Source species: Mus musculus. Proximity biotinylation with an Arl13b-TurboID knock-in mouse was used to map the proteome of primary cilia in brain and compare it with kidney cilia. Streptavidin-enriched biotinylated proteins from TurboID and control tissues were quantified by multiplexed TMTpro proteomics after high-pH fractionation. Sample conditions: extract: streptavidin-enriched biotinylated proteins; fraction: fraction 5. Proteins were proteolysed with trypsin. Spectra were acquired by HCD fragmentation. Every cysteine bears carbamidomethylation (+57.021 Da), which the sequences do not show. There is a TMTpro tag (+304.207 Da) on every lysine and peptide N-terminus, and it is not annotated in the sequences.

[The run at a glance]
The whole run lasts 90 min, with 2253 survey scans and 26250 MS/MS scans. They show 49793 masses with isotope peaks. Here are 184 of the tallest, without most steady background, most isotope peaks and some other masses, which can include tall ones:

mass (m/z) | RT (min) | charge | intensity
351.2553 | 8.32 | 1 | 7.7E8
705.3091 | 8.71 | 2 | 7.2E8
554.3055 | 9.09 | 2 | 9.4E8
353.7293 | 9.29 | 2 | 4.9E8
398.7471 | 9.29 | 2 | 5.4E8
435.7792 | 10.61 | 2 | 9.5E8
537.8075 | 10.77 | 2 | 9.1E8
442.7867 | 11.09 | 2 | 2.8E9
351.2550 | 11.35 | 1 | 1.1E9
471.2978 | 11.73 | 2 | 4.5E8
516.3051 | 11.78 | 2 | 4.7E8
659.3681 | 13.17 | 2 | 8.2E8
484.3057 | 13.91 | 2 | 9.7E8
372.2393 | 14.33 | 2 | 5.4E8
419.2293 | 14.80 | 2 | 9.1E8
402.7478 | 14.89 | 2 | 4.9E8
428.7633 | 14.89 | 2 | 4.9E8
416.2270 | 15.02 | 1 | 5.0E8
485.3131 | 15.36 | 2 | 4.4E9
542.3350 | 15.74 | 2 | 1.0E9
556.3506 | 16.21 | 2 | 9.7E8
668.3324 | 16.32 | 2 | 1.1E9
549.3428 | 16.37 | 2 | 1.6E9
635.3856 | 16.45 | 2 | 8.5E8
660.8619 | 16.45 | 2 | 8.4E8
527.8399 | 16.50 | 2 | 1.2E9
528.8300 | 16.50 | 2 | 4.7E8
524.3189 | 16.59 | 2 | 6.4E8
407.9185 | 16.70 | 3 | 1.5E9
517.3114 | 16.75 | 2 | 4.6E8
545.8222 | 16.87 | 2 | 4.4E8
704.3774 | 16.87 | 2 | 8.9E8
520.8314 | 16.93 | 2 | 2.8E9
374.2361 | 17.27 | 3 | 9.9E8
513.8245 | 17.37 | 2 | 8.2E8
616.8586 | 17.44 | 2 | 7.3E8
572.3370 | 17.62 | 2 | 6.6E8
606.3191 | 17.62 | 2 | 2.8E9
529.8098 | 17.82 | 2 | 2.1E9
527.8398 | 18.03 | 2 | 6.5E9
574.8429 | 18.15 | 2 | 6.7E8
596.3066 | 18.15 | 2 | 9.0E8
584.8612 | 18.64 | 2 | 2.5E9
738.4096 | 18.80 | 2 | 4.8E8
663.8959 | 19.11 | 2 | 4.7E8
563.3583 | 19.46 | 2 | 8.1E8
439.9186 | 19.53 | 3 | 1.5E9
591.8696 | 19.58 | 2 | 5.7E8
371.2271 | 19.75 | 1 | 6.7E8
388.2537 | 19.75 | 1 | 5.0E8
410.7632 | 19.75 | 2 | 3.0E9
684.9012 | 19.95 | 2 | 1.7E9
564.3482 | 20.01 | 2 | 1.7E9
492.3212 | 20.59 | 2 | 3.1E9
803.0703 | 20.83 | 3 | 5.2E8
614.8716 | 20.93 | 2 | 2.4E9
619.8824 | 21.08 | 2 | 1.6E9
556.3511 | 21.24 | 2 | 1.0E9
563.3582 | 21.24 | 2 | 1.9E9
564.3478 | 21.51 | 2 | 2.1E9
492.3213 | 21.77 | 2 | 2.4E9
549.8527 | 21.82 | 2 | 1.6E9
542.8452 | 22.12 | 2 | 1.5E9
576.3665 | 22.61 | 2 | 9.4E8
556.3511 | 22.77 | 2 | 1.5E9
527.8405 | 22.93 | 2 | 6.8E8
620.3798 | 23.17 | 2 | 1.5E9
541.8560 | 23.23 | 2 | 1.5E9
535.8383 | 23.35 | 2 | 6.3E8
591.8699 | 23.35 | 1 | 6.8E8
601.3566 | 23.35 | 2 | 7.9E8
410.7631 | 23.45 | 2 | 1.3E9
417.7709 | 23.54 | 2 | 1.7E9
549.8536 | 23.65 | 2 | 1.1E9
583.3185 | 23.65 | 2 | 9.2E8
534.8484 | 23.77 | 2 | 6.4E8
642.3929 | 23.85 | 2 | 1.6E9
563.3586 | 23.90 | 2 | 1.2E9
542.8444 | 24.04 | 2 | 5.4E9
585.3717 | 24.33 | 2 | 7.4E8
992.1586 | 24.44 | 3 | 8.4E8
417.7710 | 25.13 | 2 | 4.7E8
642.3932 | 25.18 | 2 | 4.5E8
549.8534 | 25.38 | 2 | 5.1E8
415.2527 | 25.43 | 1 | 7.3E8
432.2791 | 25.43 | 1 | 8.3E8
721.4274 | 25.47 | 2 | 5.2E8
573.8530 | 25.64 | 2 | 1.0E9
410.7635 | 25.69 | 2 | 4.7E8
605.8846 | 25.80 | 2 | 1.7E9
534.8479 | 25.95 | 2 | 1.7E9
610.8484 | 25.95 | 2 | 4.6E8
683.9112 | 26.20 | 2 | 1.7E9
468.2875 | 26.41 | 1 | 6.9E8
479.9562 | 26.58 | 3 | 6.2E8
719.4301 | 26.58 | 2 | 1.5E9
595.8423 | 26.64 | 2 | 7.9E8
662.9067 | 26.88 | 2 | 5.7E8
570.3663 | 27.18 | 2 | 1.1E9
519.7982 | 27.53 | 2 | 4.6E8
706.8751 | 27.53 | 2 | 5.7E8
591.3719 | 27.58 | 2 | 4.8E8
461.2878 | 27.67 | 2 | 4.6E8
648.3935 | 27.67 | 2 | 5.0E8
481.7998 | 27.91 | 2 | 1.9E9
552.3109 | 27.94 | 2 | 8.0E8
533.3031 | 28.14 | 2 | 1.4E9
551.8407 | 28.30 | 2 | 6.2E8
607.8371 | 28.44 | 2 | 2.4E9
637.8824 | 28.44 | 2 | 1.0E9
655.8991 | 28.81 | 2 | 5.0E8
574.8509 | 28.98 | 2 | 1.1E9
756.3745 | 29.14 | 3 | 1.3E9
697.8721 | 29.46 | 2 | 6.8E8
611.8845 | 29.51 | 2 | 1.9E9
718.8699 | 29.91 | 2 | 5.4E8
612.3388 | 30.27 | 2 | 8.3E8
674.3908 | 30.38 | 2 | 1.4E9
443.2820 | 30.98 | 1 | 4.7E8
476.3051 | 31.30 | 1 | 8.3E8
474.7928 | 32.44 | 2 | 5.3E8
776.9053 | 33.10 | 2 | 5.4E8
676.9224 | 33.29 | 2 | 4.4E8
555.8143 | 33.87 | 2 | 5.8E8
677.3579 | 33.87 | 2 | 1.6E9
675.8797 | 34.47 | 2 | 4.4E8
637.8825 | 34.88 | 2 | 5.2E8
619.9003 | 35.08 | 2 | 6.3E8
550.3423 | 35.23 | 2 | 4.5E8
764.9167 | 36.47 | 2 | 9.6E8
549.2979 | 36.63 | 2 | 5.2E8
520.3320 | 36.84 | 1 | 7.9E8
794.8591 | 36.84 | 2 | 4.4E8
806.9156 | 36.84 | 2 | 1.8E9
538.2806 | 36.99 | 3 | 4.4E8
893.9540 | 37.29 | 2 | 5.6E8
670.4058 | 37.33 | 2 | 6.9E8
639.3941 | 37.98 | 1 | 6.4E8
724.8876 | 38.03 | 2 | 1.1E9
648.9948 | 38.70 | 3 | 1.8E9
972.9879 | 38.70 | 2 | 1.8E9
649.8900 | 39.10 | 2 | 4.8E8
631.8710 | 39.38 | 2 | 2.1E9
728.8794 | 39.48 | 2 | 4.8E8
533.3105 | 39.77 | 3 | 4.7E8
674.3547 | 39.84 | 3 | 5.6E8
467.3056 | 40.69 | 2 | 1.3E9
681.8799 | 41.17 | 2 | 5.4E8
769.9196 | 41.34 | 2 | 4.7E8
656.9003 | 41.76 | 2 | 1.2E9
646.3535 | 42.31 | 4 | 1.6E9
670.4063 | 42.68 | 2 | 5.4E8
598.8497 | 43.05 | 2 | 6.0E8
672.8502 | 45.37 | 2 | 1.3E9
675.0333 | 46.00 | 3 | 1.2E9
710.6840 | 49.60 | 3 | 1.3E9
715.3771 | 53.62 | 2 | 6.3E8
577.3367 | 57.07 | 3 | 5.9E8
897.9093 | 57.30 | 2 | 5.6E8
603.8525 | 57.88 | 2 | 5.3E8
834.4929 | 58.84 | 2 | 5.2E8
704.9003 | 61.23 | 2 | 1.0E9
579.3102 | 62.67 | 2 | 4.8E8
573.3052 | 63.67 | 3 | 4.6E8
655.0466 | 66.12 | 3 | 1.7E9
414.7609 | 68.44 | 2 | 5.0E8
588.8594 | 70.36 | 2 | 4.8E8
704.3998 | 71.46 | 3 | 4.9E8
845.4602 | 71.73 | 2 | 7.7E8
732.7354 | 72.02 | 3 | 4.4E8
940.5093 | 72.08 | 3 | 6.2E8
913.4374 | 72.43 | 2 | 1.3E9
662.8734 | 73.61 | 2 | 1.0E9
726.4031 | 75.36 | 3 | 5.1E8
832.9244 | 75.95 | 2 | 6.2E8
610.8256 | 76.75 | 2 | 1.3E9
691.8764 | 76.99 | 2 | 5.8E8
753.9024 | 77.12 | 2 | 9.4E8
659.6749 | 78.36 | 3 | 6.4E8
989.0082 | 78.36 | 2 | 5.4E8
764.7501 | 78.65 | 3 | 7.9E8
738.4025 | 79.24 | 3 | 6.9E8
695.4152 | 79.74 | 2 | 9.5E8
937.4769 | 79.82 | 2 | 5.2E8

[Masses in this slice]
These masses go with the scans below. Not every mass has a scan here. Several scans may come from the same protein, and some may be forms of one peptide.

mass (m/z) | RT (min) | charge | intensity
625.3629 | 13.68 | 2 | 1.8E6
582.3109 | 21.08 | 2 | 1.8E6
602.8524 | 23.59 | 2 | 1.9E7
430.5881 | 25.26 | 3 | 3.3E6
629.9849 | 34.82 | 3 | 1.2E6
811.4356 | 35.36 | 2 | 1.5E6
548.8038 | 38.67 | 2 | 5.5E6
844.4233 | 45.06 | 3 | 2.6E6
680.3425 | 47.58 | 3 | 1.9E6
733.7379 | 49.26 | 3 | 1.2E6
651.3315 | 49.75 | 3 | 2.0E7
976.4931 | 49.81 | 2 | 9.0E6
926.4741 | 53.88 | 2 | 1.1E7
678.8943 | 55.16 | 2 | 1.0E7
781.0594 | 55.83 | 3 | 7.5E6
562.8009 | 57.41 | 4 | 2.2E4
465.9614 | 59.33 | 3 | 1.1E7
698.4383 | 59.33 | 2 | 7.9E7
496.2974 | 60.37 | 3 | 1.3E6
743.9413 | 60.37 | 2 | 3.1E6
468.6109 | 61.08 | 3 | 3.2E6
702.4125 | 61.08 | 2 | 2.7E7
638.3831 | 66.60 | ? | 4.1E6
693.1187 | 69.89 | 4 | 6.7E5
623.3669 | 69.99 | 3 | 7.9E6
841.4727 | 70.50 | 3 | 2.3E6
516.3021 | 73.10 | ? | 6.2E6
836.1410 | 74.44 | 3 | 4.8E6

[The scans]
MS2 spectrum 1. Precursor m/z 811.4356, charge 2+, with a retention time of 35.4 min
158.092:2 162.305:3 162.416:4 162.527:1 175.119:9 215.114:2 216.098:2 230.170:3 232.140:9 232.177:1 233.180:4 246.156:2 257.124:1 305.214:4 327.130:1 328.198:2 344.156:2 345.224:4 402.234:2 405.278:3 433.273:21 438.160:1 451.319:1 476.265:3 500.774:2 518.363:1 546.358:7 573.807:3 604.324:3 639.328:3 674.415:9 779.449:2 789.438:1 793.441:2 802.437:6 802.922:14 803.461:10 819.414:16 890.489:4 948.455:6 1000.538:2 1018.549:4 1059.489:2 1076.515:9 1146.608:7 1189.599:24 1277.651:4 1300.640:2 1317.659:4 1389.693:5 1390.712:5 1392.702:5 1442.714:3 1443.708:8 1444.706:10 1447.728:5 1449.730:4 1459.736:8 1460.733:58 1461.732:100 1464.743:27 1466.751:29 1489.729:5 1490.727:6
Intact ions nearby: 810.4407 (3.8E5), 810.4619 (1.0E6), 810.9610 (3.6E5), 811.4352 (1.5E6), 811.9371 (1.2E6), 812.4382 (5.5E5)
Assignments: y1 (175.119), y2 (232.140), y3 (345.224), y4 (476.265), y5 (604.324), y7 (819.414), y8 (948.455), y9 (1076.515), y10 (1189.599), b1 (433.273), b2 (546.358), b3 (674.415), b4 (803.461), b5 (890.489), b6 (1018.549), b7 (1146.608), b8 (1277.651), y1-17 (158.092), y2-17 (215.114), y3-17 (328.198), y9-17 (1059.489), b6-18 (1000.538), a1 (405.278), a2 (518.363), precursor-18^2+ (802.437), precursor-17^2+ (802.922), int. SQQ (344.156), intact tag (305.214)
Likeliest peptide: QLQESQQMLGR
Confidence in the match: 99%

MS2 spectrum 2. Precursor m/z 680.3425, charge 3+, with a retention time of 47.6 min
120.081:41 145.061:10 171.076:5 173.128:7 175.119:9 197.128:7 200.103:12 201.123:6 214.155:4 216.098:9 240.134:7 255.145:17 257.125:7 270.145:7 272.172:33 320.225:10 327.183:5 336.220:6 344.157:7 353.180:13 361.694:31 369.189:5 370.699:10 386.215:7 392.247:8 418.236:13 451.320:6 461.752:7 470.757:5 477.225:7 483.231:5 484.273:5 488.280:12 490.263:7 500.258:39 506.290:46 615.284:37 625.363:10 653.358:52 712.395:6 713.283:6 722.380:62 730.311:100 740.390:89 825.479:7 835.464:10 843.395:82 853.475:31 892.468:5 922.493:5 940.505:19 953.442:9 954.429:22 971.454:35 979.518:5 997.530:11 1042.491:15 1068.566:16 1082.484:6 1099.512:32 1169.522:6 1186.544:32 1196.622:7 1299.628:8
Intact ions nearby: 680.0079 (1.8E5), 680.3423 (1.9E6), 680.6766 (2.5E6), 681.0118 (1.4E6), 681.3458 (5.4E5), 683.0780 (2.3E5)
Assignments: y1 (175.119), y2 (272.172), y3 (386.215), y4 (500.258), y5 (615.284), y6 (730.311), y7 (843.395), y8 (971.454), y9 (1042.491), y10 (1099.512), y11 (1186.544), y12 (1299.628), b1 (392.247), b2 (506.290), b3 (653.358), b4 (740.390), b5 (853.475), b6 (940.505), b7 (997.530), b8 (1068.566), b9 (1196.622), y2-17 (255.145), y3-17 (369.189), y4-17 (483.231), y6-17 (713.283), y8-18 (953.442), y8-17 (954.429), y8-18^2+ (477.225), y10-17 (1082.484), y11-17 (1169.522), b2-18 (488.280), b4-18 (722.380), b5-18 (835.464), b6-18 (922.493), b7-18 (979.518), a3 (625.363), a4 (712.395), a5 (825.479), int. SG (145.061), int. SL-28 (173.128), int. AQ (200.103), int. SL (201.123), int. SGA (216.098), int. GAQ (257.125), int. SGAQ (344.157), imm(F) (120.081)
Likeliest peptide: SNFSLSGAQIDDNNPR
Confidence in the match: 99%

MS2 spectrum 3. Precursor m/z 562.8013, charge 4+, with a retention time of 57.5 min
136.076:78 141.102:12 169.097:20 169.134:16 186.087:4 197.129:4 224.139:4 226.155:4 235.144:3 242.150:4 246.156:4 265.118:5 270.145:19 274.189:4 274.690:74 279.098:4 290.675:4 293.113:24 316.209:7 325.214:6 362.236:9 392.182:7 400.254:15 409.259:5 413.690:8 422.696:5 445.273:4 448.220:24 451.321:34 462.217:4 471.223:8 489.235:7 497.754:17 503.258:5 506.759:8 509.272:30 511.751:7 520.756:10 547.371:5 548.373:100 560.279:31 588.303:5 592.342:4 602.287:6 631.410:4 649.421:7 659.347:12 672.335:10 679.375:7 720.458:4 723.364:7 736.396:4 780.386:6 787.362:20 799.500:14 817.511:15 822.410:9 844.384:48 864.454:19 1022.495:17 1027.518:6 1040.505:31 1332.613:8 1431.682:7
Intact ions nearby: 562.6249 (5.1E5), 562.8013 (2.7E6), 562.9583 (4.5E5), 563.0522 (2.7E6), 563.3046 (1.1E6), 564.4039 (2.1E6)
Assignments: y1 (451.321), y2 (548.373), y2^2+ (274.690), y3 (649.421), y3^2+ (325.214), y4 (720.458), y5 (817.511), y5^2+ (409.259), b1 (362.236), b2 (509.272), b3 (672.335), b4 (787.362), b5 (844.384), b7 (1040.505), b9 (1332.613), b10 (1431.682), y3-18 (631.410), y3-18^2+ (316.209), y5-18 (799.500), y5-18^2+ (400.254), b2-64 (445.273), b4-64 (723.364), b5-64 (780.386), b7-18 (1022.495), int. PA-28 (141.102), int. PA (169.097), int. PV-28 (169.134), int. PV (197.129), int. YE-28 (265.118), int. PAT (270.145), int. YD (279.098), int. YE (293.113), int. VYE (392.182), int. PVYE (489.235), int. PVYEV (588.303), imm(Y) (136.076)
Likeliest peptide: GM(ox)YDGPVYEVPATPK
Confidence in the match: 99%

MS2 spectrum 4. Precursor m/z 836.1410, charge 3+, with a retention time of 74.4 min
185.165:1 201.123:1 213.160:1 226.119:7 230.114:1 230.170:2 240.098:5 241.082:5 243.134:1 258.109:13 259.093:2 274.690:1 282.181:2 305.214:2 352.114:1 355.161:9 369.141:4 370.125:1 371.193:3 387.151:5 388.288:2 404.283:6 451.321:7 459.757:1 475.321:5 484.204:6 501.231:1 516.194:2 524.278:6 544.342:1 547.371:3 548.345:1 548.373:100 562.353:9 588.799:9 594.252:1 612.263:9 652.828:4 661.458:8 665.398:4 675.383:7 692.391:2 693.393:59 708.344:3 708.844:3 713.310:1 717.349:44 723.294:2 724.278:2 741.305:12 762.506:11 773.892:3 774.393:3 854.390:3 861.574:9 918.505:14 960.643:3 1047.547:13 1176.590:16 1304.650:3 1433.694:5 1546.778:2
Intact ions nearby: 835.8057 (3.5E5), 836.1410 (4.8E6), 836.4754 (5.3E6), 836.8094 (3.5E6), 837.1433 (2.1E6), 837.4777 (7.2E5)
Assignments: y1 (451.321), y2 (548.373), y2^2+ (274.690), y3 (661.458), y4 (762.506), y5 (861.574), y6 (960.643), b1 (404.283), b2 (475.321), b3 (562.353), b4 (693.393), b6 (918.505), b7 (1047.547), b8 (1176.590), b9 (1304.650), b10 (1433.694), b11 (1546.778), b3-18 (544.342), b4-18 (675.383), a4 (665.398), int. LV-28 (185.165), int. VT (201.123), int. LV (213.160), int. PQ (226.119), int. QE-28 (230.114), int. QE-18 (240.098), int. EE-18 (241.082), int. EL (243.134), int. QE (258.109), int. EE (259.093), int. PQE (355.161), int. QEE-18 (369.141), int. QEL (371.193), int. QEE (387.151), int. PQEE (484.204), int. EEQE (516.194), int. PQEEQ (612.263), int. PQEEQE (741.305), intact tag (305.214)
Likeliest peptide: VASMPQEEQELVVTIPK
Confidence in the match: 99%

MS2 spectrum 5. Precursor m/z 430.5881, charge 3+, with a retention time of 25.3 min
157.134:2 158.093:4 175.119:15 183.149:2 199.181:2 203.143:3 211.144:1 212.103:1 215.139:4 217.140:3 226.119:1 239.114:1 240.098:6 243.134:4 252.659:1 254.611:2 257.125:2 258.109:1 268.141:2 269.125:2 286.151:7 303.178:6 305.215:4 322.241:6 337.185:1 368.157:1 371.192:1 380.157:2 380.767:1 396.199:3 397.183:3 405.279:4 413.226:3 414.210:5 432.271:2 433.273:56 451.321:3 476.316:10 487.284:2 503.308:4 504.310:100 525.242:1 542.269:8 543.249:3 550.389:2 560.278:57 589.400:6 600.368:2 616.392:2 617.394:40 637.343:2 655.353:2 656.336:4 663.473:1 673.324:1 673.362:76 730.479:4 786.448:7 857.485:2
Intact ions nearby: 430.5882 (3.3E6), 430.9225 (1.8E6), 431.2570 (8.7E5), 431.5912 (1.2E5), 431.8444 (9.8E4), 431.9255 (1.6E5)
Assignments: y1 (175.119), y2 (303.178), y4 (560.278), y5 (673.362), y5^2+ (337.185), y6 (786.448), y7 (857.485), b1 (433.273), b2 (504.310), b3 (617.394), b4 (730.479), y1-17 (158.093), y2-17 (286.151), y3-18 (413.226), y3-17 (414.210), y4-18 (542.269), y4-17 (543.249), y5-18 (655.353), y5-17 (656.336), b2-17 (487.284), b3-17 (600.368), a1 (405.279), a2 (476.316), a3 (589.400), int. LE-28 (215.139), int. EQ-18 (240.098), int. LE (243.134), int. QQ (257.125), int. EQ (258.109), int. LEQ (371.192), intact tag (305.215)
Likeliest peptide: QALLEQQR
Confidence in the match: 99%

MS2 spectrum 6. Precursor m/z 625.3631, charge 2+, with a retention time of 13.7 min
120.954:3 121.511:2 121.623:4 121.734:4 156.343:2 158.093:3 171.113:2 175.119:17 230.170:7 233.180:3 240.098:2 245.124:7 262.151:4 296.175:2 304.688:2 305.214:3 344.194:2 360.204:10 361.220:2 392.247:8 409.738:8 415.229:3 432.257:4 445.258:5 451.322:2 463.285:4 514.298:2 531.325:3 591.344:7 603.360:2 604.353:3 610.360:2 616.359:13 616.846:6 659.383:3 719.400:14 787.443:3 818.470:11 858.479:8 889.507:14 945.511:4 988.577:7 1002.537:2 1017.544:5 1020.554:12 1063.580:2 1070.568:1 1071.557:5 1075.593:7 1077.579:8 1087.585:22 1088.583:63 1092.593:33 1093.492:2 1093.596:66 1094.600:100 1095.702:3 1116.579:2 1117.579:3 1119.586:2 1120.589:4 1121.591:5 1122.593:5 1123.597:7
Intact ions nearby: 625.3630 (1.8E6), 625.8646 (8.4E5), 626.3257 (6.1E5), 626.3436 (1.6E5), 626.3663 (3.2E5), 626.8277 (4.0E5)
Assignments: y1 (175.119), y2 (262.151), y3 (361.220), y4 (432.257), y5 (531.325), y6 (659.383), y7 (787.443), y8 (858.479), b1 (392.247), b2 (463.285), b3 (591.344), b4 (719.400), b5 (818.470), b6 (889.507), b7 (988.577), y1-17 (158.093), y2-17 (245.124), y3-17 (344.194), y4-17 (415.229), y5-17 (514.298), precursor-18^2+ (616.359), precursor-17^2+ (616.846), intact tag (305.214)
Likeliest peptide: SAQQVAVSR
Confidence in the match: 99%

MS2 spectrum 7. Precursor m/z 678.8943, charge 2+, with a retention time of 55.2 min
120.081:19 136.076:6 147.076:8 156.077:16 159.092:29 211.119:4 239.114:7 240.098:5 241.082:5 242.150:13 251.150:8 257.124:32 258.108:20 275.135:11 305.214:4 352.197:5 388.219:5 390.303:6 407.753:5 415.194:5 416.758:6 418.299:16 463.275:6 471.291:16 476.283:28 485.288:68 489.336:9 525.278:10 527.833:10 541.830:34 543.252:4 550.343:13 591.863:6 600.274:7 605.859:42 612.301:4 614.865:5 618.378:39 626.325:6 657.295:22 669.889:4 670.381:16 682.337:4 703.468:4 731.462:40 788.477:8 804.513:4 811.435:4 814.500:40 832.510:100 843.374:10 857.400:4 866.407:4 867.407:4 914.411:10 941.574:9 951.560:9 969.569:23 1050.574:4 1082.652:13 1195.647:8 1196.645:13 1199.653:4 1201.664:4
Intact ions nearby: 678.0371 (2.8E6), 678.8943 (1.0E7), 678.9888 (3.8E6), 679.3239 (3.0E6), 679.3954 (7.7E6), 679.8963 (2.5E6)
Assignments: y1 (147.076), y2 (275.135), y3 (388.219), y4 (525.278), y5 (626.325), b1 (418.299), b2 (489.336), b3 (618.378), b4 (731.462), b5 (832.510), b6 (969.569), b6^2+ (485.288), b7 (1082.652), b7^2+ (541.830), b8^2+ (605.859), y2-18 (257.124), y2-17 (258.108), b5-18 (814.500), b6-18 (951.560), b6-18^2+ (476.283), a1 (390.303), a4 (703.468), a5 (804.513), a6 (941.574), precursor-18^2+ (669.889), precursor-17^2+ (670.381), int. TH-28 (211.119), int. TH (239.114), int. LQ (242.150), int. HL (251.150), int. ITH (352.197), intact tag (305.214)
Likeliest peptide: IAEITHLQQ
Confidence in the match: 99%

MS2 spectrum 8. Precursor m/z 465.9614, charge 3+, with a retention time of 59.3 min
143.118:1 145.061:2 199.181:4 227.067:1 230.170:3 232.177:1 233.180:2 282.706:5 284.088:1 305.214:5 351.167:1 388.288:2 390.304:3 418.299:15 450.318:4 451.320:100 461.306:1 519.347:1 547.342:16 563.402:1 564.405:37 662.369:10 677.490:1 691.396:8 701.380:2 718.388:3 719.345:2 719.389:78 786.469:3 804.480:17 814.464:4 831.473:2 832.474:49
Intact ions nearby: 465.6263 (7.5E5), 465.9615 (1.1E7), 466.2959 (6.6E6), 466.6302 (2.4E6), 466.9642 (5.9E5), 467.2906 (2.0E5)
Assignments: y1 (451.320), y2 (564.405), y2^2+ (282.706), y3 (677.490), b1 (418.299), b2 (547.342), b3 (662.369), b4 (719.389), b5 (832.474), b4-18 (701.380), b5-18 (814.464), a1 (390.304), a2 (519.347), a4 (691.396), a5 (804.480), intact tag (305.214)
Likeliest peptide: LEDGLIK
Confidence in the match: 99%

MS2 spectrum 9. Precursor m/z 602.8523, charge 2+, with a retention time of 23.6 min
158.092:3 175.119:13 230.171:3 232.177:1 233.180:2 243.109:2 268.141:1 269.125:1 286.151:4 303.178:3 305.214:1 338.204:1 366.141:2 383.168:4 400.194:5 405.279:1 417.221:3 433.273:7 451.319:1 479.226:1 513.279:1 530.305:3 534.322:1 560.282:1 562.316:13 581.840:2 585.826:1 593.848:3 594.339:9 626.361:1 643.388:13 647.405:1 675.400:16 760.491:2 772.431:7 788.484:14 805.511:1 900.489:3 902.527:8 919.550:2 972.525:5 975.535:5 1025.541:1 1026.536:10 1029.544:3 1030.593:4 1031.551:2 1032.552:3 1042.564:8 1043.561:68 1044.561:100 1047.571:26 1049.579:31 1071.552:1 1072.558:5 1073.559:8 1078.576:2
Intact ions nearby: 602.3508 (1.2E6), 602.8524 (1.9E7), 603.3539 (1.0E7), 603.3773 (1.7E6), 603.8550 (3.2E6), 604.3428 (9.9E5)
Assignments: y1 (175.119), y2 (303.178), y3 (417.221), y4 (530.305), y5 (643.388), y6 (772.431), b1 (433.273), b2 (562.316), b3 (675.400), b4 (788.484), b5 (902.527), b6 (1030.593), y1-17 (158.092), y2-17 (286.151), y3-17 (400.194), y4-17 (513.279), y5-17 (626.361), a1 (405.279), a2 (534.322), a3 (647.405), a4 (760.491), precursor-18^2+ (593.848), precursor-17^2+ (594.339), intact tag (305.214)
Likeliest peptide: QELLNQR
Confidence in the match: 99%

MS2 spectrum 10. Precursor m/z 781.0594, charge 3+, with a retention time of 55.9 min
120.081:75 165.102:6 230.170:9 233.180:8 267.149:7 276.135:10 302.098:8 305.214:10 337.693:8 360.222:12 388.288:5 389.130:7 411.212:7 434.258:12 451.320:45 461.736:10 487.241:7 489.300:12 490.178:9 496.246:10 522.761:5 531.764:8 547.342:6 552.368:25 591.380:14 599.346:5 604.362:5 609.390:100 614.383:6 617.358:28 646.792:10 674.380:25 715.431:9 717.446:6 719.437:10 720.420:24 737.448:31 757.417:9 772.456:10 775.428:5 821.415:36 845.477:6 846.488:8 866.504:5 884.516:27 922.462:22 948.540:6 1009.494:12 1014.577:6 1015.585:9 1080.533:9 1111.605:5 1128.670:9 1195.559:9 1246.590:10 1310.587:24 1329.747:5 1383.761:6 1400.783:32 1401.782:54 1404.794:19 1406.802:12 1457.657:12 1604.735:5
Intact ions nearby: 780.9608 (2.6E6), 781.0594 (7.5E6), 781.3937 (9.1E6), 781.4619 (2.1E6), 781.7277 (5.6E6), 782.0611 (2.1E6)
Assignments: y1 (451.320), y2 (552.368), y3 (609.390), y4 (737.448), y5 (884.516), b2 (489.300), b3 (617.358), b4 (674.380), b5 (821.415), b6 (922.462), b7 (1009.494), b8 (1080.533), b9 (1195.559), b10 (1310.587), b11 (1457.657), b12 (1604.735), y3-18 (591.380), y4-18 (719.437), y4-17 (720.420), y4-18^2+ (360.222), y5-18 (866.504), b3-18 (599.346), b5-64 (757.417), b10-64 (1246.590), int. FQ (276.135), int. ADD (302.098), int. SADD (389.130), imm(F) (120.081), intact tag (305.214)
Likeliest peptide: PSQGM(ox)TSADDFFQGTK
Confidence in the match: 99%

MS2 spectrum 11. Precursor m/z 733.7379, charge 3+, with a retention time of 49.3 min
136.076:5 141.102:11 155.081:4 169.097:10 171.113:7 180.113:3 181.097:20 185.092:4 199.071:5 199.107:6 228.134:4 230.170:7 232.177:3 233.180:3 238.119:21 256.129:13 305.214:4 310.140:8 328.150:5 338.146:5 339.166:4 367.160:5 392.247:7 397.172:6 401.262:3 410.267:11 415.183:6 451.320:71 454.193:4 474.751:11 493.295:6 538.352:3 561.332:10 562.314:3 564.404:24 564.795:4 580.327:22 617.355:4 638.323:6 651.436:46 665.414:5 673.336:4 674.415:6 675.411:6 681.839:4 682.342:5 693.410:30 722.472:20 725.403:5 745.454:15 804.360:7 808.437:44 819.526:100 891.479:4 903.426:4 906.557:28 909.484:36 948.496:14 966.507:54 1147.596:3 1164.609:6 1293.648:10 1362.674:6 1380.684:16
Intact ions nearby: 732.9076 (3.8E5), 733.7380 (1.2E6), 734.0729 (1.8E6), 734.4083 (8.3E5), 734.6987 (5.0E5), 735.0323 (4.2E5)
Assignments: y1 (451.320), y2 (564.404), y3 (651.436), y4 (722.472), y5 (819.526), y5^2+ (410.267), y6 (906.557), y9^2+ (617.355), b1 (392.247), b2 (493.295), b3 (580.327), b4 (693.410), b5 (808.437), b6 (909.484), b7 (966.507), b9 (1164.609), b10 (1293.648), b11 (1380.684), y5-18^2+ (401.262), b3-18 (562.314), b6-18 (891.479), b7-18 (948.496), b11-18 (1362.674), a4 (665.414), int. PA-28 (141.102), int. GP (155.081), int. PA (169.097), int. PT-28 (171.113), int. PT-18 (181.097), int. SP (185.092), int. PT (199.107), int. TGP-18 (238.119), int. TGP (256.129), int. PTE-18 (310.140), int. PTE (328.150), int. PTES (415.183), intact tag (305.214)
Likeliest peptide: STSIDTGPTESPASLK
Confidence in the match: 99%

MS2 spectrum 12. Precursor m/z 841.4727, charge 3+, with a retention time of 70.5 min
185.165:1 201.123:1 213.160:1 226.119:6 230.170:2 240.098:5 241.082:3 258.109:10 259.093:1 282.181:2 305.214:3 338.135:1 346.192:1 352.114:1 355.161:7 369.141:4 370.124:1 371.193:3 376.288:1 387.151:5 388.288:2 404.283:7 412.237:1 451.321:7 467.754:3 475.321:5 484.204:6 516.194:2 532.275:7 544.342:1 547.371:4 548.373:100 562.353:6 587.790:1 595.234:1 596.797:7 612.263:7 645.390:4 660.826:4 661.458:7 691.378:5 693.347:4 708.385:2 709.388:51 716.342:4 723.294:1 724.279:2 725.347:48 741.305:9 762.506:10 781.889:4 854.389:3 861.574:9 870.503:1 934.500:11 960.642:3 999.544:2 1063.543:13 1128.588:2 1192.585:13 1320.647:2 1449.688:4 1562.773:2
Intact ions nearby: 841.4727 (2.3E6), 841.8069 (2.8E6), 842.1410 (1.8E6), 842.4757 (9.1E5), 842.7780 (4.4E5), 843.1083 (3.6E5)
Compared with scan 4, this peptide measures about 16.00 Da heavier. The peaks in common include that scan's b2, b3, y1, y2, y3, y4, y5 and y6. Moved by the same mass: that scan's b4 to 709.388, b6 to 934.500, b7 to 1063.543, b8 to 1192.585, b9 to 1320.647.
Assignments: y1 (451.321), y2 (548.373), y3 (661.458), y4 (762.506), y5 (861.574), y6 (960.642), b1 (404.283), b2 (475.321), b3 (562.353), b4 (709.388), b6 (934.500), b7 (1063.543), b8 (1192.585), b9 (1320.647), b10 (1449.688), b11 (1562.773), b3-18 (544.342), b4-64 (645.390), b4-18 (691.378), b6-64 (870.503), b7-64 (999.544), b8-64 (1128.588), a1 (376.288), int. LV-28 (185.165), int. VT (201.123), int. LV (213.160), int. PQ (226.119), int. QE-18 (240.098), int. EE-18 (241.082), int. QE (258.109), int. EE (259.093), int. PQE (355.161), int. QEE-18 (369.141), int. QEL (371.193), int. QEE (387.151), int. PQEE (484.204), int. EEQE (516.194), int. PQEEQ (612.263), int. PQEEQE (741.305), intact tag (305.214)
Likeliest peptide: VASM(ox)PQEEQELVVTIPK
Confidence in the match: 99%

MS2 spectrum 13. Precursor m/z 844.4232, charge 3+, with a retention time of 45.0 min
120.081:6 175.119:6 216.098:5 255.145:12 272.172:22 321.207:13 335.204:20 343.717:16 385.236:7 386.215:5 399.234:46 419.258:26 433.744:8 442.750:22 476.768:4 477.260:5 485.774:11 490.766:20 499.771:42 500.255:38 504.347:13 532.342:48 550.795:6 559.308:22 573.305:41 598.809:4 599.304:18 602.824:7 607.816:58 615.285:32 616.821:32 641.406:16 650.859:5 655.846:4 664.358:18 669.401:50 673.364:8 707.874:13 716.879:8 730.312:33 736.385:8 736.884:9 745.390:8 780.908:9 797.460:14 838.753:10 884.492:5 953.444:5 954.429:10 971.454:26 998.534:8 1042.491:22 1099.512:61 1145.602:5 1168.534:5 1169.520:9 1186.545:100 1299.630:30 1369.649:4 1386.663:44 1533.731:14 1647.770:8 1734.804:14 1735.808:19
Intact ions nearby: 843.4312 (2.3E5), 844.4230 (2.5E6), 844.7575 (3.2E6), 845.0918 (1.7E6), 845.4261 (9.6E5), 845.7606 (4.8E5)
Relative to scan 2, the neutral mass is about 492.24 Da heavier. Shared peaks include that scan's y4, y5, y6, y8, y9, y10, y11 and y12. Shifted by that mass: scan 2's b1 to 884.492 (b5 here), b2 to 998.534 (b6 here), b3 to 1145.602 (b7 here).
Assignments: y1 (175.119), y2 (272.172), y3 (386.215), y4 (500.255), y5 (615.285), y6 (730.312), y8 (971.454), y9 (1042.491), y10 (1099.512), y11 (1186.545), y12 (1299.630), y13 (1386.663), y14 (1533.731), y15 (1647.770), y16 (1734.804), b1 (419.258), b2 (532.342), b3 (669.401), b3^2+ (335.204), b4 (797.460), b4^2+ (399.234), b5 (884.492), b5^2+ (442.750), b6 (998.534), b6^2+ (499.771), b7 (1145.602), b7^2+ (573.305), b8^2+ (616.821), b9^2+ (673.364), b10^2+ (716.879), b11^2+ (745.390), b12^2+ (780.908), y2-17 (255.145), y8-18 (953.444), y8-17 (954.429), y11-18 (1168.534), y11-17 (1169.520), b5-18^2+ (433.744), b6-18^2+ (490.766), b8-18^2+ (607.816), b9-18^2+ (664.358), b10-18^2+ (707.874), b11-18^2+ (736.385), a2 (504.347), a3 (641.406), precursor-17^3+ (838.753), int. QS (216.098), imm(F) (120.081), b11-18^2+ isotope (736.884), y16 isotope (1735.808)
Likeliest peptide: NLHQSNFSLSGAQIDDNNPR
Confidence in the match: 99%

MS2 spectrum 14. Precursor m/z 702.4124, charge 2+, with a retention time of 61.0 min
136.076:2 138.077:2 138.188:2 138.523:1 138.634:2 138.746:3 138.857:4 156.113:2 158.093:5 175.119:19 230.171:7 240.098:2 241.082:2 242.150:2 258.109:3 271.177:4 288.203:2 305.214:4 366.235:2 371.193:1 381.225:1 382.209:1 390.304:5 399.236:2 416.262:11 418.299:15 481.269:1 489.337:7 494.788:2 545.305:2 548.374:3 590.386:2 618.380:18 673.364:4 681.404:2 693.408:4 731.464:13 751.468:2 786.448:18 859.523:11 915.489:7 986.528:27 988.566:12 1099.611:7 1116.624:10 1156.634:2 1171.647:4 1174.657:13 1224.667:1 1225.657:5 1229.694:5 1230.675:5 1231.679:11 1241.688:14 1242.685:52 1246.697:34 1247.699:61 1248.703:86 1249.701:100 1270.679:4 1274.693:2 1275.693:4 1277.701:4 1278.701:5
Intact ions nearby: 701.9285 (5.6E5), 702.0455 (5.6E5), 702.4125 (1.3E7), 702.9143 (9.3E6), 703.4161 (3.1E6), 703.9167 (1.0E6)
Assignments: y1 (175.119), y2 (288.203), y3 (416.262), y4 (545.305), y5 (673.364), y6 (786.448), y7 (915.489), y8 (986.528), b1 (418.299), b2 (489.337), b3 (618.380), b4 (731.464), b5 (859.523), b6 (988.566), b7 (1116.624), y1-17 (158.093), y2-17 (271.177), y3-17 (399.236), a1 (390.304), a3 (590.386), precursor-18^2+ (693.408), int. ELQ (371.193), intact tag (305.214)
Likeliest peptide: LAELQEQLR
Confidence in the match: 99%

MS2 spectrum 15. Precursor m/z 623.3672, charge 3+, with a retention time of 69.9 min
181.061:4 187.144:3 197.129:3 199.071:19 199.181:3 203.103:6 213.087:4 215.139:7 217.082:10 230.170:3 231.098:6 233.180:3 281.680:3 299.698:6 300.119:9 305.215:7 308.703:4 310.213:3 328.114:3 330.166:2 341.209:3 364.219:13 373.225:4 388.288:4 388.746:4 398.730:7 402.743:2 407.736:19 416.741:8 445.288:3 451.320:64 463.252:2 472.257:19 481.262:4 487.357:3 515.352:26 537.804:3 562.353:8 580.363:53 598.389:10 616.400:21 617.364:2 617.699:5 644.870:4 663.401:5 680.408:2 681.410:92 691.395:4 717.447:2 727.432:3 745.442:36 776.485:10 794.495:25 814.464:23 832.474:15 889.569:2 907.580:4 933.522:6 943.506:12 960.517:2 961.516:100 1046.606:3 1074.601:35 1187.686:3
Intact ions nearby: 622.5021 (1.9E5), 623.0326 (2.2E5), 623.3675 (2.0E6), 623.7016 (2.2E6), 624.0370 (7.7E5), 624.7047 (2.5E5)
Assignments: y1 (451.320), y2 (580.363), y3 (681.410), y3^2+ (341.209), y4 (794.495), y5 (907.580), b2 (515.352), b3 (616.400), b4 (745.442), b5 (832.474), b6 (961.516), b7 (1074.601), b8 (1187.686), y2-18 (562.353), y2-18^2+ (281.680), y3-18 (663.401), y4-18 (776.485), y4-18^2+ (388.746), y5-18 (889.569), y5-18^2+ (445.288), b3-18 (598.389), b4-18 (727.432), b5-18 (814.464), b6-18 (943.506), a2 (487.357), a4 (717.447), a6 (933.522), a7 (1046.606), precursor-18^3+ (617.364), int. LT-28 (187.144), int. LT-18 (197.129), int. ES-18 (199.071), int. TE-28 (203.103), int. TE-18 (213.087), int. LT (215.139), int. ES (217.082), int. TE (231.098), int. SEL (330.166), intact tag (305.215), precursor-18^3+ isotope (617.699)
Likeliest peptide: PLTESELLTEK
Confidence in the match: 99%

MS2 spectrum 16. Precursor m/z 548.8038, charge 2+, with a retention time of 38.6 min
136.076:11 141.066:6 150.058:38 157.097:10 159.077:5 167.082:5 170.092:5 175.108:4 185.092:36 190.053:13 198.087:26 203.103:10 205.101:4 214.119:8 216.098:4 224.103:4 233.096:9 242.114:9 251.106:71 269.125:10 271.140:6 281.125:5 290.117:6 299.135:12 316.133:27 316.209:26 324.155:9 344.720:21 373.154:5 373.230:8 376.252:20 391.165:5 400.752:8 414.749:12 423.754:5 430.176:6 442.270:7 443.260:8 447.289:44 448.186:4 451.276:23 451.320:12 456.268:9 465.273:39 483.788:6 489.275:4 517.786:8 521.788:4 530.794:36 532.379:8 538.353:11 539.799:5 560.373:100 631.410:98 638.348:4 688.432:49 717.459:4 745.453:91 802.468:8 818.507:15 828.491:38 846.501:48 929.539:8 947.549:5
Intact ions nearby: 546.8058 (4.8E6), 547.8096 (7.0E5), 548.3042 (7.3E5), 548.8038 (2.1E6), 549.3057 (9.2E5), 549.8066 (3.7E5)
Assignments: y1 (150.058), y2 (251.106), b1 (376.252), b2 (447.289), b3 (560.373), b4 (631.410), b5 (688.432), b6 (745.453), b7 (846.501), b8 (947.549), y2-18 (233.096), y4-18 (391.165), y5-18 (448.186), b7-18 (828.491), b8-18 (929.539), a3 (532.379), a6 (717.459), a7 (818.507), precursor-18^2+ (539.799), int. GT-18 (141.066), int. GT (159.077), int. TT-28 (175.108), int. TT-18 (185.092), int. GGT-18 (198.087), int. TT (203.103), int. GGT (216.098)
Likeliest peptide: AALAGGTTM
Confidence in the match: 99%

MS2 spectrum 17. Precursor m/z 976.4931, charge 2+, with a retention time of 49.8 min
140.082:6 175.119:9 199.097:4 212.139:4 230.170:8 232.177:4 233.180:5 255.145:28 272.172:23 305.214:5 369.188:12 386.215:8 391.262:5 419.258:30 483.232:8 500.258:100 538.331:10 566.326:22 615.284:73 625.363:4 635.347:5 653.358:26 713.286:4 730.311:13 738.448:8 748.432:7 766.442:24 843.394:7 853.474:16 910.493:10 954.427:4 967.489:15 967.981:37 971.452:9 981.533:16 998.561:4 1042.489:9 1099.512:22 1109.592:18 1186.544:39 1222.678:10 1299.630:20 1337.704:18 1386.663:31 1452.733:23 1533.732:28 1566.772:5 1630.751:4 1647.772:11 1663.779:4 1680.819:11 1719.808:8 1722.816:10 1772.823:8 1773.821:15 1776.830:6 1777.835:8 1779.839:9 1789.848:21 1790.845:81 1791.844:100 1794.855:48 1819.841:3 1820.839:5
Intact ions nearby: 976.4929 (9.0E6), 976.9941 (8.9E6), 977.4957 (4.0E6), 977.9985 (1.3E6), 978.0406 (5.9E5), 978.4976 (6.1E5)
Relative to scan 2, the neutral mass is about 87.03 Da lighter. The peaks in common include that scan's y5, y6, y7, y8, y9, y10, y11 and y12. Shifted by that mass: that scan's b2 to 419.258 (b1 here), b3 to 566.326 (b2 here), b4 to 653.358 (b3 here), b5 to 766.442 (b4 here), b6 to 853.474 (b5 here).
Assignments: y1 (175.119), y2 (272.172), y3 (386.215), y4 (500.258), y5 (615.284), y6 (730.311), y7 (843.394), y8 (971.452), y9 (1042.489), y10 (1099.512), y11 (1186.544), y12 (1299.630), y13 (1386.663), y14 (1533.732), b1 (419.258), b2 (566.326), b3 (653.358), b4 (766.442), b5 (853.474), b6 (910.493), b7 (981.533), b8 (1109.592), b9 (1222.678), b10 (1337.704), b11 (1452.733), b12 (1566.772), b13 (1680.819), y2-17 (255.145), y3-17 (369.188), y4-17 (483.232), y6-17 (713.286), y8-17 (954.427), b3-18 (635.347), b4-18 (748.432), b13-17 (1663.779), a1 (391.262), a2 (538.331), a3 (625.363), a4 (738.448), precursor-18^2+ (967.489), precursor-17^2+ (967.981), intact tag (305.214)
Likeliest peptide: NFSLSGAQIDDNNPR
Confidence in the match: 99%

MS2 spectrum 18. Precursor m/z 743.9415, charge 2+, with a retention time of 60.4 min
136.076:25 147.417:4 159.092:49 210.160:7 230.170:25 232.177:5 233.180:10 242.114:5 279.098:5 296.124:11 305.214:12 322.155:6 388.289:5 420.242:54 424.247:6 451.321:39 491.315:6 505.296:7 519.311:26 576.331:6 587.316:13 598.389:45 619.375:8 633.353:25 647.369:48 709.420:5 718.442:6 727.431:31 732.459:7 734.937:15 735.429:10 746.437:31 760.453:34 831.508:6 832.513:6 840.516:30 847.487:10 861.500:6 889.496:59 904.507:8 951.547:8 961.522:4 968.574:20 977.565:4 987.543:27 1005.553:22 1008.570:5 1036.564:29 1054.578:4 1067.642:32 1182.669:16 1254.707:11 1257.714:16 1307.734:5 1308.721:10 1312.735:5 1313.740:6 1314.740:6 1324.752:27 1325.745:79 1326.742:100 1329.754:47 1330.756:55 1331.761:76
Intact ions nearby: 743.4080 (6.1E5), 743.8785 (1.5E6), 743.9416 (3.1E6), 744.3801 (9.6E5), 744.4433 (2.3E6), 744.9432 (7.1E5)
Assignments: y1 (451.321), y2 (598.389), y3 (727.431), y4 (840.516), y5 (968.574), y6 (1067.642), b1 (420.242), b2 (519.311), b3 (647.369), b4 (760.453), b5 (889.496), b6 (1036.564), y3-18 (709.420), y5-17 (951.547), a2 (491.315), a3 (619.375), a4 (732.459), a5 (861.500), a6 (1008.570), precursor-18^2+ (734.937), precursor-17^2+ (735.429), intact tag (305.214)
Likeliest peptide: DVQLEFK
Confidence in the match: 99%

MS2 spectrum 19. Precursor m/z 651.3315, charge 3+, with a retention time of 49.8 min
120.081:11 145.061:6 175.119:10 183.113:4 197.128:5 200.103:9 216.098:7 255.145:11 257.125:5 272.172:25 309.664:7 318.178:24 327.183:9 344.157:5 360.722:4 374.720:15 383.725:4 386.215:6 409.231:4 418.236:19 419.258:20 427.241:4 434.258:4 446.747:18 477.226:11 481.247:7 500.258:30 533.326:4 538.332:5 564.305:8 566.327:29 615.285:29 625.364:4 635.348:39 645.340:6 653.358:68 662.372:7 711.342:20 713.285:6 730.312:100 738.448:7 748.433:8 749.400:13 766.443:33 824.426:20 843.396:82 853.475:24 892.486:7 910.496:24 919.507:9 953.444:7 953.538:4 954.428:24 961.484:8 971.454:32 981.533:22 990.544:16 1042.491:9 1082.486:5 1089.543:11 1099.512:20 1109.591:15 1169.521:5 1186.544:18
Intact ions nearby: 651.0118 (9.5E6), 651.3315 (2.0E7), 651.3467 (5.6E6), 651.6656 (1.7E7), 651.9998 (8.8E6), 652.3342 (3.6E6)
The same neutral mass as scan 17, in a different charge state and at about the same time. Shared peaks include scan 17's y4, y5, y6, y7, y8, y9, y10 and y11.
Assignments: y1 (175.119), y2 (272.172), y3 (386.215), y4 (500.258), y5 (615.285), y6 (730.312), y7 (843.396), y8 (971.454), y9 (1042.491), y10 (1099.512), y11 (1186.544), b1 (419.258), b2 (566.327), b3 (653.358), b4 (766.443), b5 (853.475), b6 (910.496), b7 (981.533), b8 (1109.591), y2-17 (255.145), y6-17 (713.285), y8-18 (953.444), y8-17 (954.428), y8-18^2+ (477.226), y10-17 (1082.486), y11-17 (1169.521), b3-18 (635.348), b4-18 (748.433), b6-18 (892.486), a2 (538.332), a3 (625.364), a4 (738.448), a7 (953.538), int. SG (145.061), int. AQ (200.103), int. SGA (216.098), int. GAQ (257.125), int. SGAQ (344.157), imm(F) (120.081)
Likeliest peptide: NFSLSGAQIDDNNPR
Confidence in the match: 99%

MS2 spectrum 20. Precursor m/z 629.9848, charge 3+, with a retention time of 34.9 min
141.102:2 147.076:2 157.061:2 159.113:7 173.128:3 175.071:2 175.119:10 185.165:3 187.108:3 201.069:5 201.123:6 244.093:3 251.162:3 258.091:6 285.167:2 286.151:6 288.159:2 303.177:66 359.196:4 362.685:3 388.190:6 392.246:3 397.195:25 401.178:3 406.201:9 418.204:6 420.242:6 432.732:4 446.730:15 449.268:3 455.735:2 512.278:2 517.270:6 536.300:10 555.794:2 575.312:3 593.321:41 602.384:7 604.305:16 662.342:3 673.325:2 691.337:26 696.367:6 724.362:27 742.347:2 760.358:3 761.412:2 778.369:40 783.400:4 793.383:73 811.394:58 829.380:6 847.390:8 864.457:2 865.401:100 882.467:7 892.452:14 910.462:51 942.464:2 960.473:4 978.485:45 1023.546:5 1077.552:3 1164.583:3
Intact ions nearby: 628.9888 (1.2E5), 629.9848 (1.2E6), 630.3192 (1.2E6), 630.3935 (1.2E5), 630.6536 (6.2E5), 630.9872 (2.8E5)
Assignments: y1 (175.119), y2 (303.177), y3 (418.204), y4 (517.270), y5 (604.305), y6 (691.337), y7 (778.369), y8 (865.401), y9 (978.485), y10 (1077.552), y11 (1164.583), b1 (392.246), b2 (449.268), b3 (536.300), b4 (593.321), b5 (724.362), b6 (811.394), b7 (910.462), b8 (1023.546), y2-18 (285.167), y2-17 (286.151), y3-17 (401.178), y6-18 (673.325), y7-18 (760.358), y8-18 (847.390), y9-18 (960.473), b4-18 (575.312), b6-18 (793.383), b7-18 (892.452), a5 (696.367), a6 (783.400), a7 (882.467), int. SS-28 (147.076), int. SS-18 (157.061), int. SV-28 (159.113), int. IS-28 (173.128), int. SS (175.071), int. SV (187.108), int. IS (201.123), int. DQ (244.093)
Likeliest peptide: SGSGMSVISSSSVDQR
Confidence in the match: 99%

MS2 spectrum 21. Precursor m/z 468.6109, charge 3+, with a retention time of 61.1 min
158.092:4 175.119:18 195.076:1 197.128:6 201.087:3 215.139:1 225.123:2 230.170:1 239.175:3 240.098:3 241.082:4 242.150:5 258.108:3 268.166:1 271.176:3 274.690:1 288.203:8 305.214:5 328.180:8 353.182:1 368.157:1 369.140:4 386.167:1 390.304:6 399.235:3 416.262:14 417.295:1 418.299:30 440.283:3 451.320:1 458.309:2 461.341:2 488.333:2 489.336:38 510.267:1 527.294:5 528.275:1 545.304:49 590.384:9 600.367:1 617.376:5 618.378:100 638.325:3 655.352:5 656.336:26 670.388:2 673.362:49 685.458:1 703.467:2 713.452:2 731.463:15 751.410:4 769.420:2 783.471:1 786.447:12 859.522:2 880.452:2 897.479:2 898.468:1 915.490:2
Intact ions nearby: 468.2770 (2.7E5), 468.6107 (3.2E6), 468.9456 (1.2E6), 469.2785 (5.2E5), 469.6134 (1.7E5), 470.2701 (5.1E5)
The same neutral mass as scan 14, in a different charge state and at about the same time. The peaks in common include scan 14's b5, y1, y2, y3, y4, y5, y6 and y7.
Assignments: y1 (175.119), y2 (288.203), y3 (416.262), y4 (545.304), y5 (673.362), y6 (786.447), y7 (915.490), b1 (418.299), b2 (489.336), b3 (618.378), b4 (731.463), b5 (859.522), y1-17 (158.092), y2-17 (271.176), y3-17 (399.235), y4-18 (527.294), y4-17 (528.275), y5-18 (655.352), y5-17 (656.336), y5-18^2+ (328.180), y6-17 (769.420), y7-18 (897.479), y7-17 (898.468), b3-18 (600.367), b4-18 (713.452), a1 (390.304), a2 (461.341), a3 (590.384), a4 (703.467), int. AE (201.087), int. QE-18 (240.098), int. LQ (242.150), int. QE (258.108), int. QEQ-18 (368.157), int. QEQ (386.167), intact tag (305.214)
Likeliest peptide: LAELQEQLR
Confidence in the match: 99%

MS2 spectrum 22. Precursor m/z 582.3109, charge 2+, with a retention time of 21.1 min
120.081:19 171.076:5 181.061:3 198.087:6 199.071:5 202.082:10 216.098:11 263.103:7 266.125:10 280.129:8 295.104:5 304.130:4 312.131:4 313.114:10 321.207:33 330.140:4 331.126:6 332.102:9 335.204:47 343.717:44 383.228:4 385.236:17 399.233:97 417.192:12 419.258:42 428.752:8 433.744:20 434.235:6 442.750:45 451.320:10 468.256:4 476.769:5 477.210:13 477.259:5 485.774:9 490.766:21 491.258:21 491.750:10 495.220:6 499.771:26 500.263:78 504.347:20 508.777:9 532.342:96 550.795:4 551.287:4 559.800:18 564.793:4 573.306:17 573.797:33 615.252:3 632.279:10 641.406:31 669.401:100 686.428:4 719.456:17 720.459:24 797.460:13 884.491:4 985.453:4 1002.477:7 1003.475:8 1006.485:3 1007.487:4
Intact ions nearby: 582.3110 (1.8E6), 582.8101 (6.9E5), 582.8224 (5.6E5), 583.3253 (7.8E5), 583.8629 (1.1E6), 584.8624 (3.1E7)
Compared with scan 13, this peptide measures about 1367.64 Da lighter. Shared peaks include scan 13's b1, b2, b3, b4, b4^2+, b5, b5^2+ and b6^2+. Moved by the same mass: that scan's y15 to 280.129 (y2 here).
Assignments: y2 (280.129), y4 (495.220), y5 (632.279), b1 (419.258), b2 (532.342), b3 (669.401), b4 (797.460), b4^2+ (399.233), b5 (884.491), b5^2+ (442.750), b6^2+ (499.771), y2-17 (263.103), y4-18 (477.210), y5-17 (615.252), b5-18^2+ (433.744), b5-17^2+ (434.235), b6-18^2+ (490.766), b6-17^2+ (491.258), a2 (504.347), a3 (641.406), precursor-18^2+ (573.306), precursor-17^2+ (573.797), int. QS-18 (198.087), int. SN (202.082), int. QS (216.098), int. HQ (266.125), int. QSN-18 (312.131), int. QSN (330.140), imm(F) (120.081)
Likeliest peptide: NLHQSNF
Confidence in the match: 98%

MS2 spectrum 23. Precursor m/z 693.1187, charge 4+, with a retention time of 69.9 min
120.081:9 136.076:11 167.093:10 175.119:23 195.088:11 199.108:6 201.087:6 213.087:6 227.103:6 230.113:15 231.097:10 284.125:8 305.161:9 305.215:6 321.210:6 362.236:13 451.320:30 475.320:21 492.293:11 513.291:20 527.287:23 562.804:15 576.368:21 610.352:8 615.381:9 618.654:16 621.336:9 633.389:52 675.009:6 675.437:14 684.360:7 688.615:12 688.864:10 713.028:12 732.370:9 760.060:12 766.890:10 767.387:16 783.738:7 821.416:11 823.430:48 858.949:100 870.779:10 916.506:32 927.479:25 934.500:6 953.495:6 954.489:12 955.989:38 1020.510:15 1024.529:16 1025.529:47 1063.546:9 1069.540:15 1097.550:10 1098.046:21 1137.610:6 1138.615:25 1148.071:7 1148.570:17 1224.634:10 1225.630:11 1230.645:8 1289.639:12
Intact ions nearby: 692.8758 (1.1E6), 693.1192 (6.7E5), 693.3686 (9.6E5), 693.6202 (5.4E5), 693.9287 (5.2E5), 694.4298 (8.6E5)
Assignments: y1 (175.119), y4 (492.293), y5 (621.336), y7 (821.416), y8 (934.500), y9 (1063.546), y11 (1289.639), y13^2+ (766.890), y14^2+ (823.430), y15^2+ (858.949), y16^2+ (927.479), y16^3+ (618.654), y17^2+ (955.989), y18^2+ (1020.510), y19^3+ (713.028), y20^2+ (1097.550), y21^2+ (1148.071), b1 (362.236), b2 (475.320), b3 (576.368), b4 (633.389), b7 (916.506), b8^2+ (527.287), b9^2+ (562.804), b19^3+ (760.060), b20^3+ (783.738), b21^2+ (1224.634), y2-17 (305.161), b4-18 (615.381), precursor-18^4+ (688.615), precursor-17^4+ (688.864), int. GH-28 (167.093), int. GH (195.088), int. PE-28 (199.108), int. EA (201.087), int. PE (227.103), int. GPE (284.125), imm(F) (120.081), intact tag (305.215), y13^2+ isotope (767.387), y20^2+ isotope (1098.046), y21^2+ isotope (1148.570)
Likeliest peptide: GITGPEGHALSRPEELEAEAVFR
Confidence in the match: 99%

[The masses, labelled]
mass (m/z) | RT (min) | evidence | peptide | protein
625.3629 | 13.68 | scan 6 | SAQQVAVSR | Brd2
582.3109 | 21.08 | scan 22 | NLHQSNF | Crmp1
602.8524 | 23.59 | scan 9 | QELLNQR | Itsn1
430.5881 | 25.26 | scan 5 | QALLEQQR | Itsn1
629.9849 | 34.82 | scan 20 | SGSGMSVISSSSVDQR | Itsn1
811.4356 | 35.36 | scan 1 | QLQESQQMLGR | Itsn1
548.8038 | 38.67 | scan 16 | AALAGGTTM | Crmp1 (or a close relative)
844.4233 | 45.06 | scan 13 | NLHQSNFSLSGAQIDDNNPR | Crmp1
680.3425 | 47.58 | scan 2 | SNFSLSGAQIDDNNPR | Crmp1
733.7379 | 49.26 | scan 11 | STSIDTGPTESPASLK | Itsn1
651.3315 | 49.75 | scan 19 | NFSLSGAQIDDNNPR | Crmp1
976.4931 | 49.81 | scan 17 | NFSLSGAQIDDNNPR | Crmp1
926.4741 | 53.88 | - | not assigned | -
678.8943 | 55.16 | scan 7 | IAEITHLQQ | Itsn1
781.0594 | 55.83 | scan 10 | PSQGM(ox)TSADDFFQGTK | Crmp1
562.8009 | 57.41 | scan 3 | GM(ox)YDGPVYEVPATPK | Crmp1
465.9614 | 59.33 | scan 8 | LEDGLIK | Crmp1
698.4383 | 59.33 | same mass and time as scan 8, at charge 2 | LEDGLIK | Crmp1
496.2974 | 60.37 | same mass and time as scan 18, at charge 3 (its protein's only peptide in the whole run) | DVQLEFK | Tecpr1 (rests on one peptide)
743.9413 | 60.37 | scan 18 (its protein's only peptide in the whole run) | DVQLEFK | Tecpr1 (rests on one peptide)
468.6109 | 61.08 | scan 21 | LAELQEQLR | Brd2
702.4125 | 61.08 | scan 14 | LAELQEQLR | Brd2
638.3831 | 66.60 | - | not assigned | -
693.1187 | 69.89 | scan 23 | GITGPEGHALSRPEELEAEAVFR | Crmp1
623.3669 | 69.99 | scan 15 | PLTESELLTEK | Itsn1
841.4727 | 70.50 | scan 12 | VASM(ox)PQEEQELVVTIPK | Brd2
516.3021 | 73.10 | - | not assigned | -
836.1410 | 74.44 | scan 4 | VASMPQEEQELVVTIPK | Brd2

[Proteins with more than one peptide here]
- Scans 1, 5, 7, 9, 11, 15 and 20: 7 peptides of Intersectin-1 (Itsn1, Q9Z0R4). These scans cover residues 313-328, 369-376, 454-460, 520-539, 969-984 and 1259-1269 of its 1714 residues.
- Scans 2, 3, 8, 10, 13, 16, 17, 19, 22 and 23: 9 peptides of Dihydropyrimidinase-related protein 1 (Crmp1, P97427). These scans cover residues 37-43, 79-103, 216-238, 497-511 and 533-552 of its 572 residues. 1 of the peptides could also come from a close relative.
- Scans 4, 6, 12, 14 and 21: 3 peptides of Bromodomain-containing protein 2 (Brd2, Q7JJ13). These scans cover residues 176-192, 518-526 and 762-770 of its 798 residues.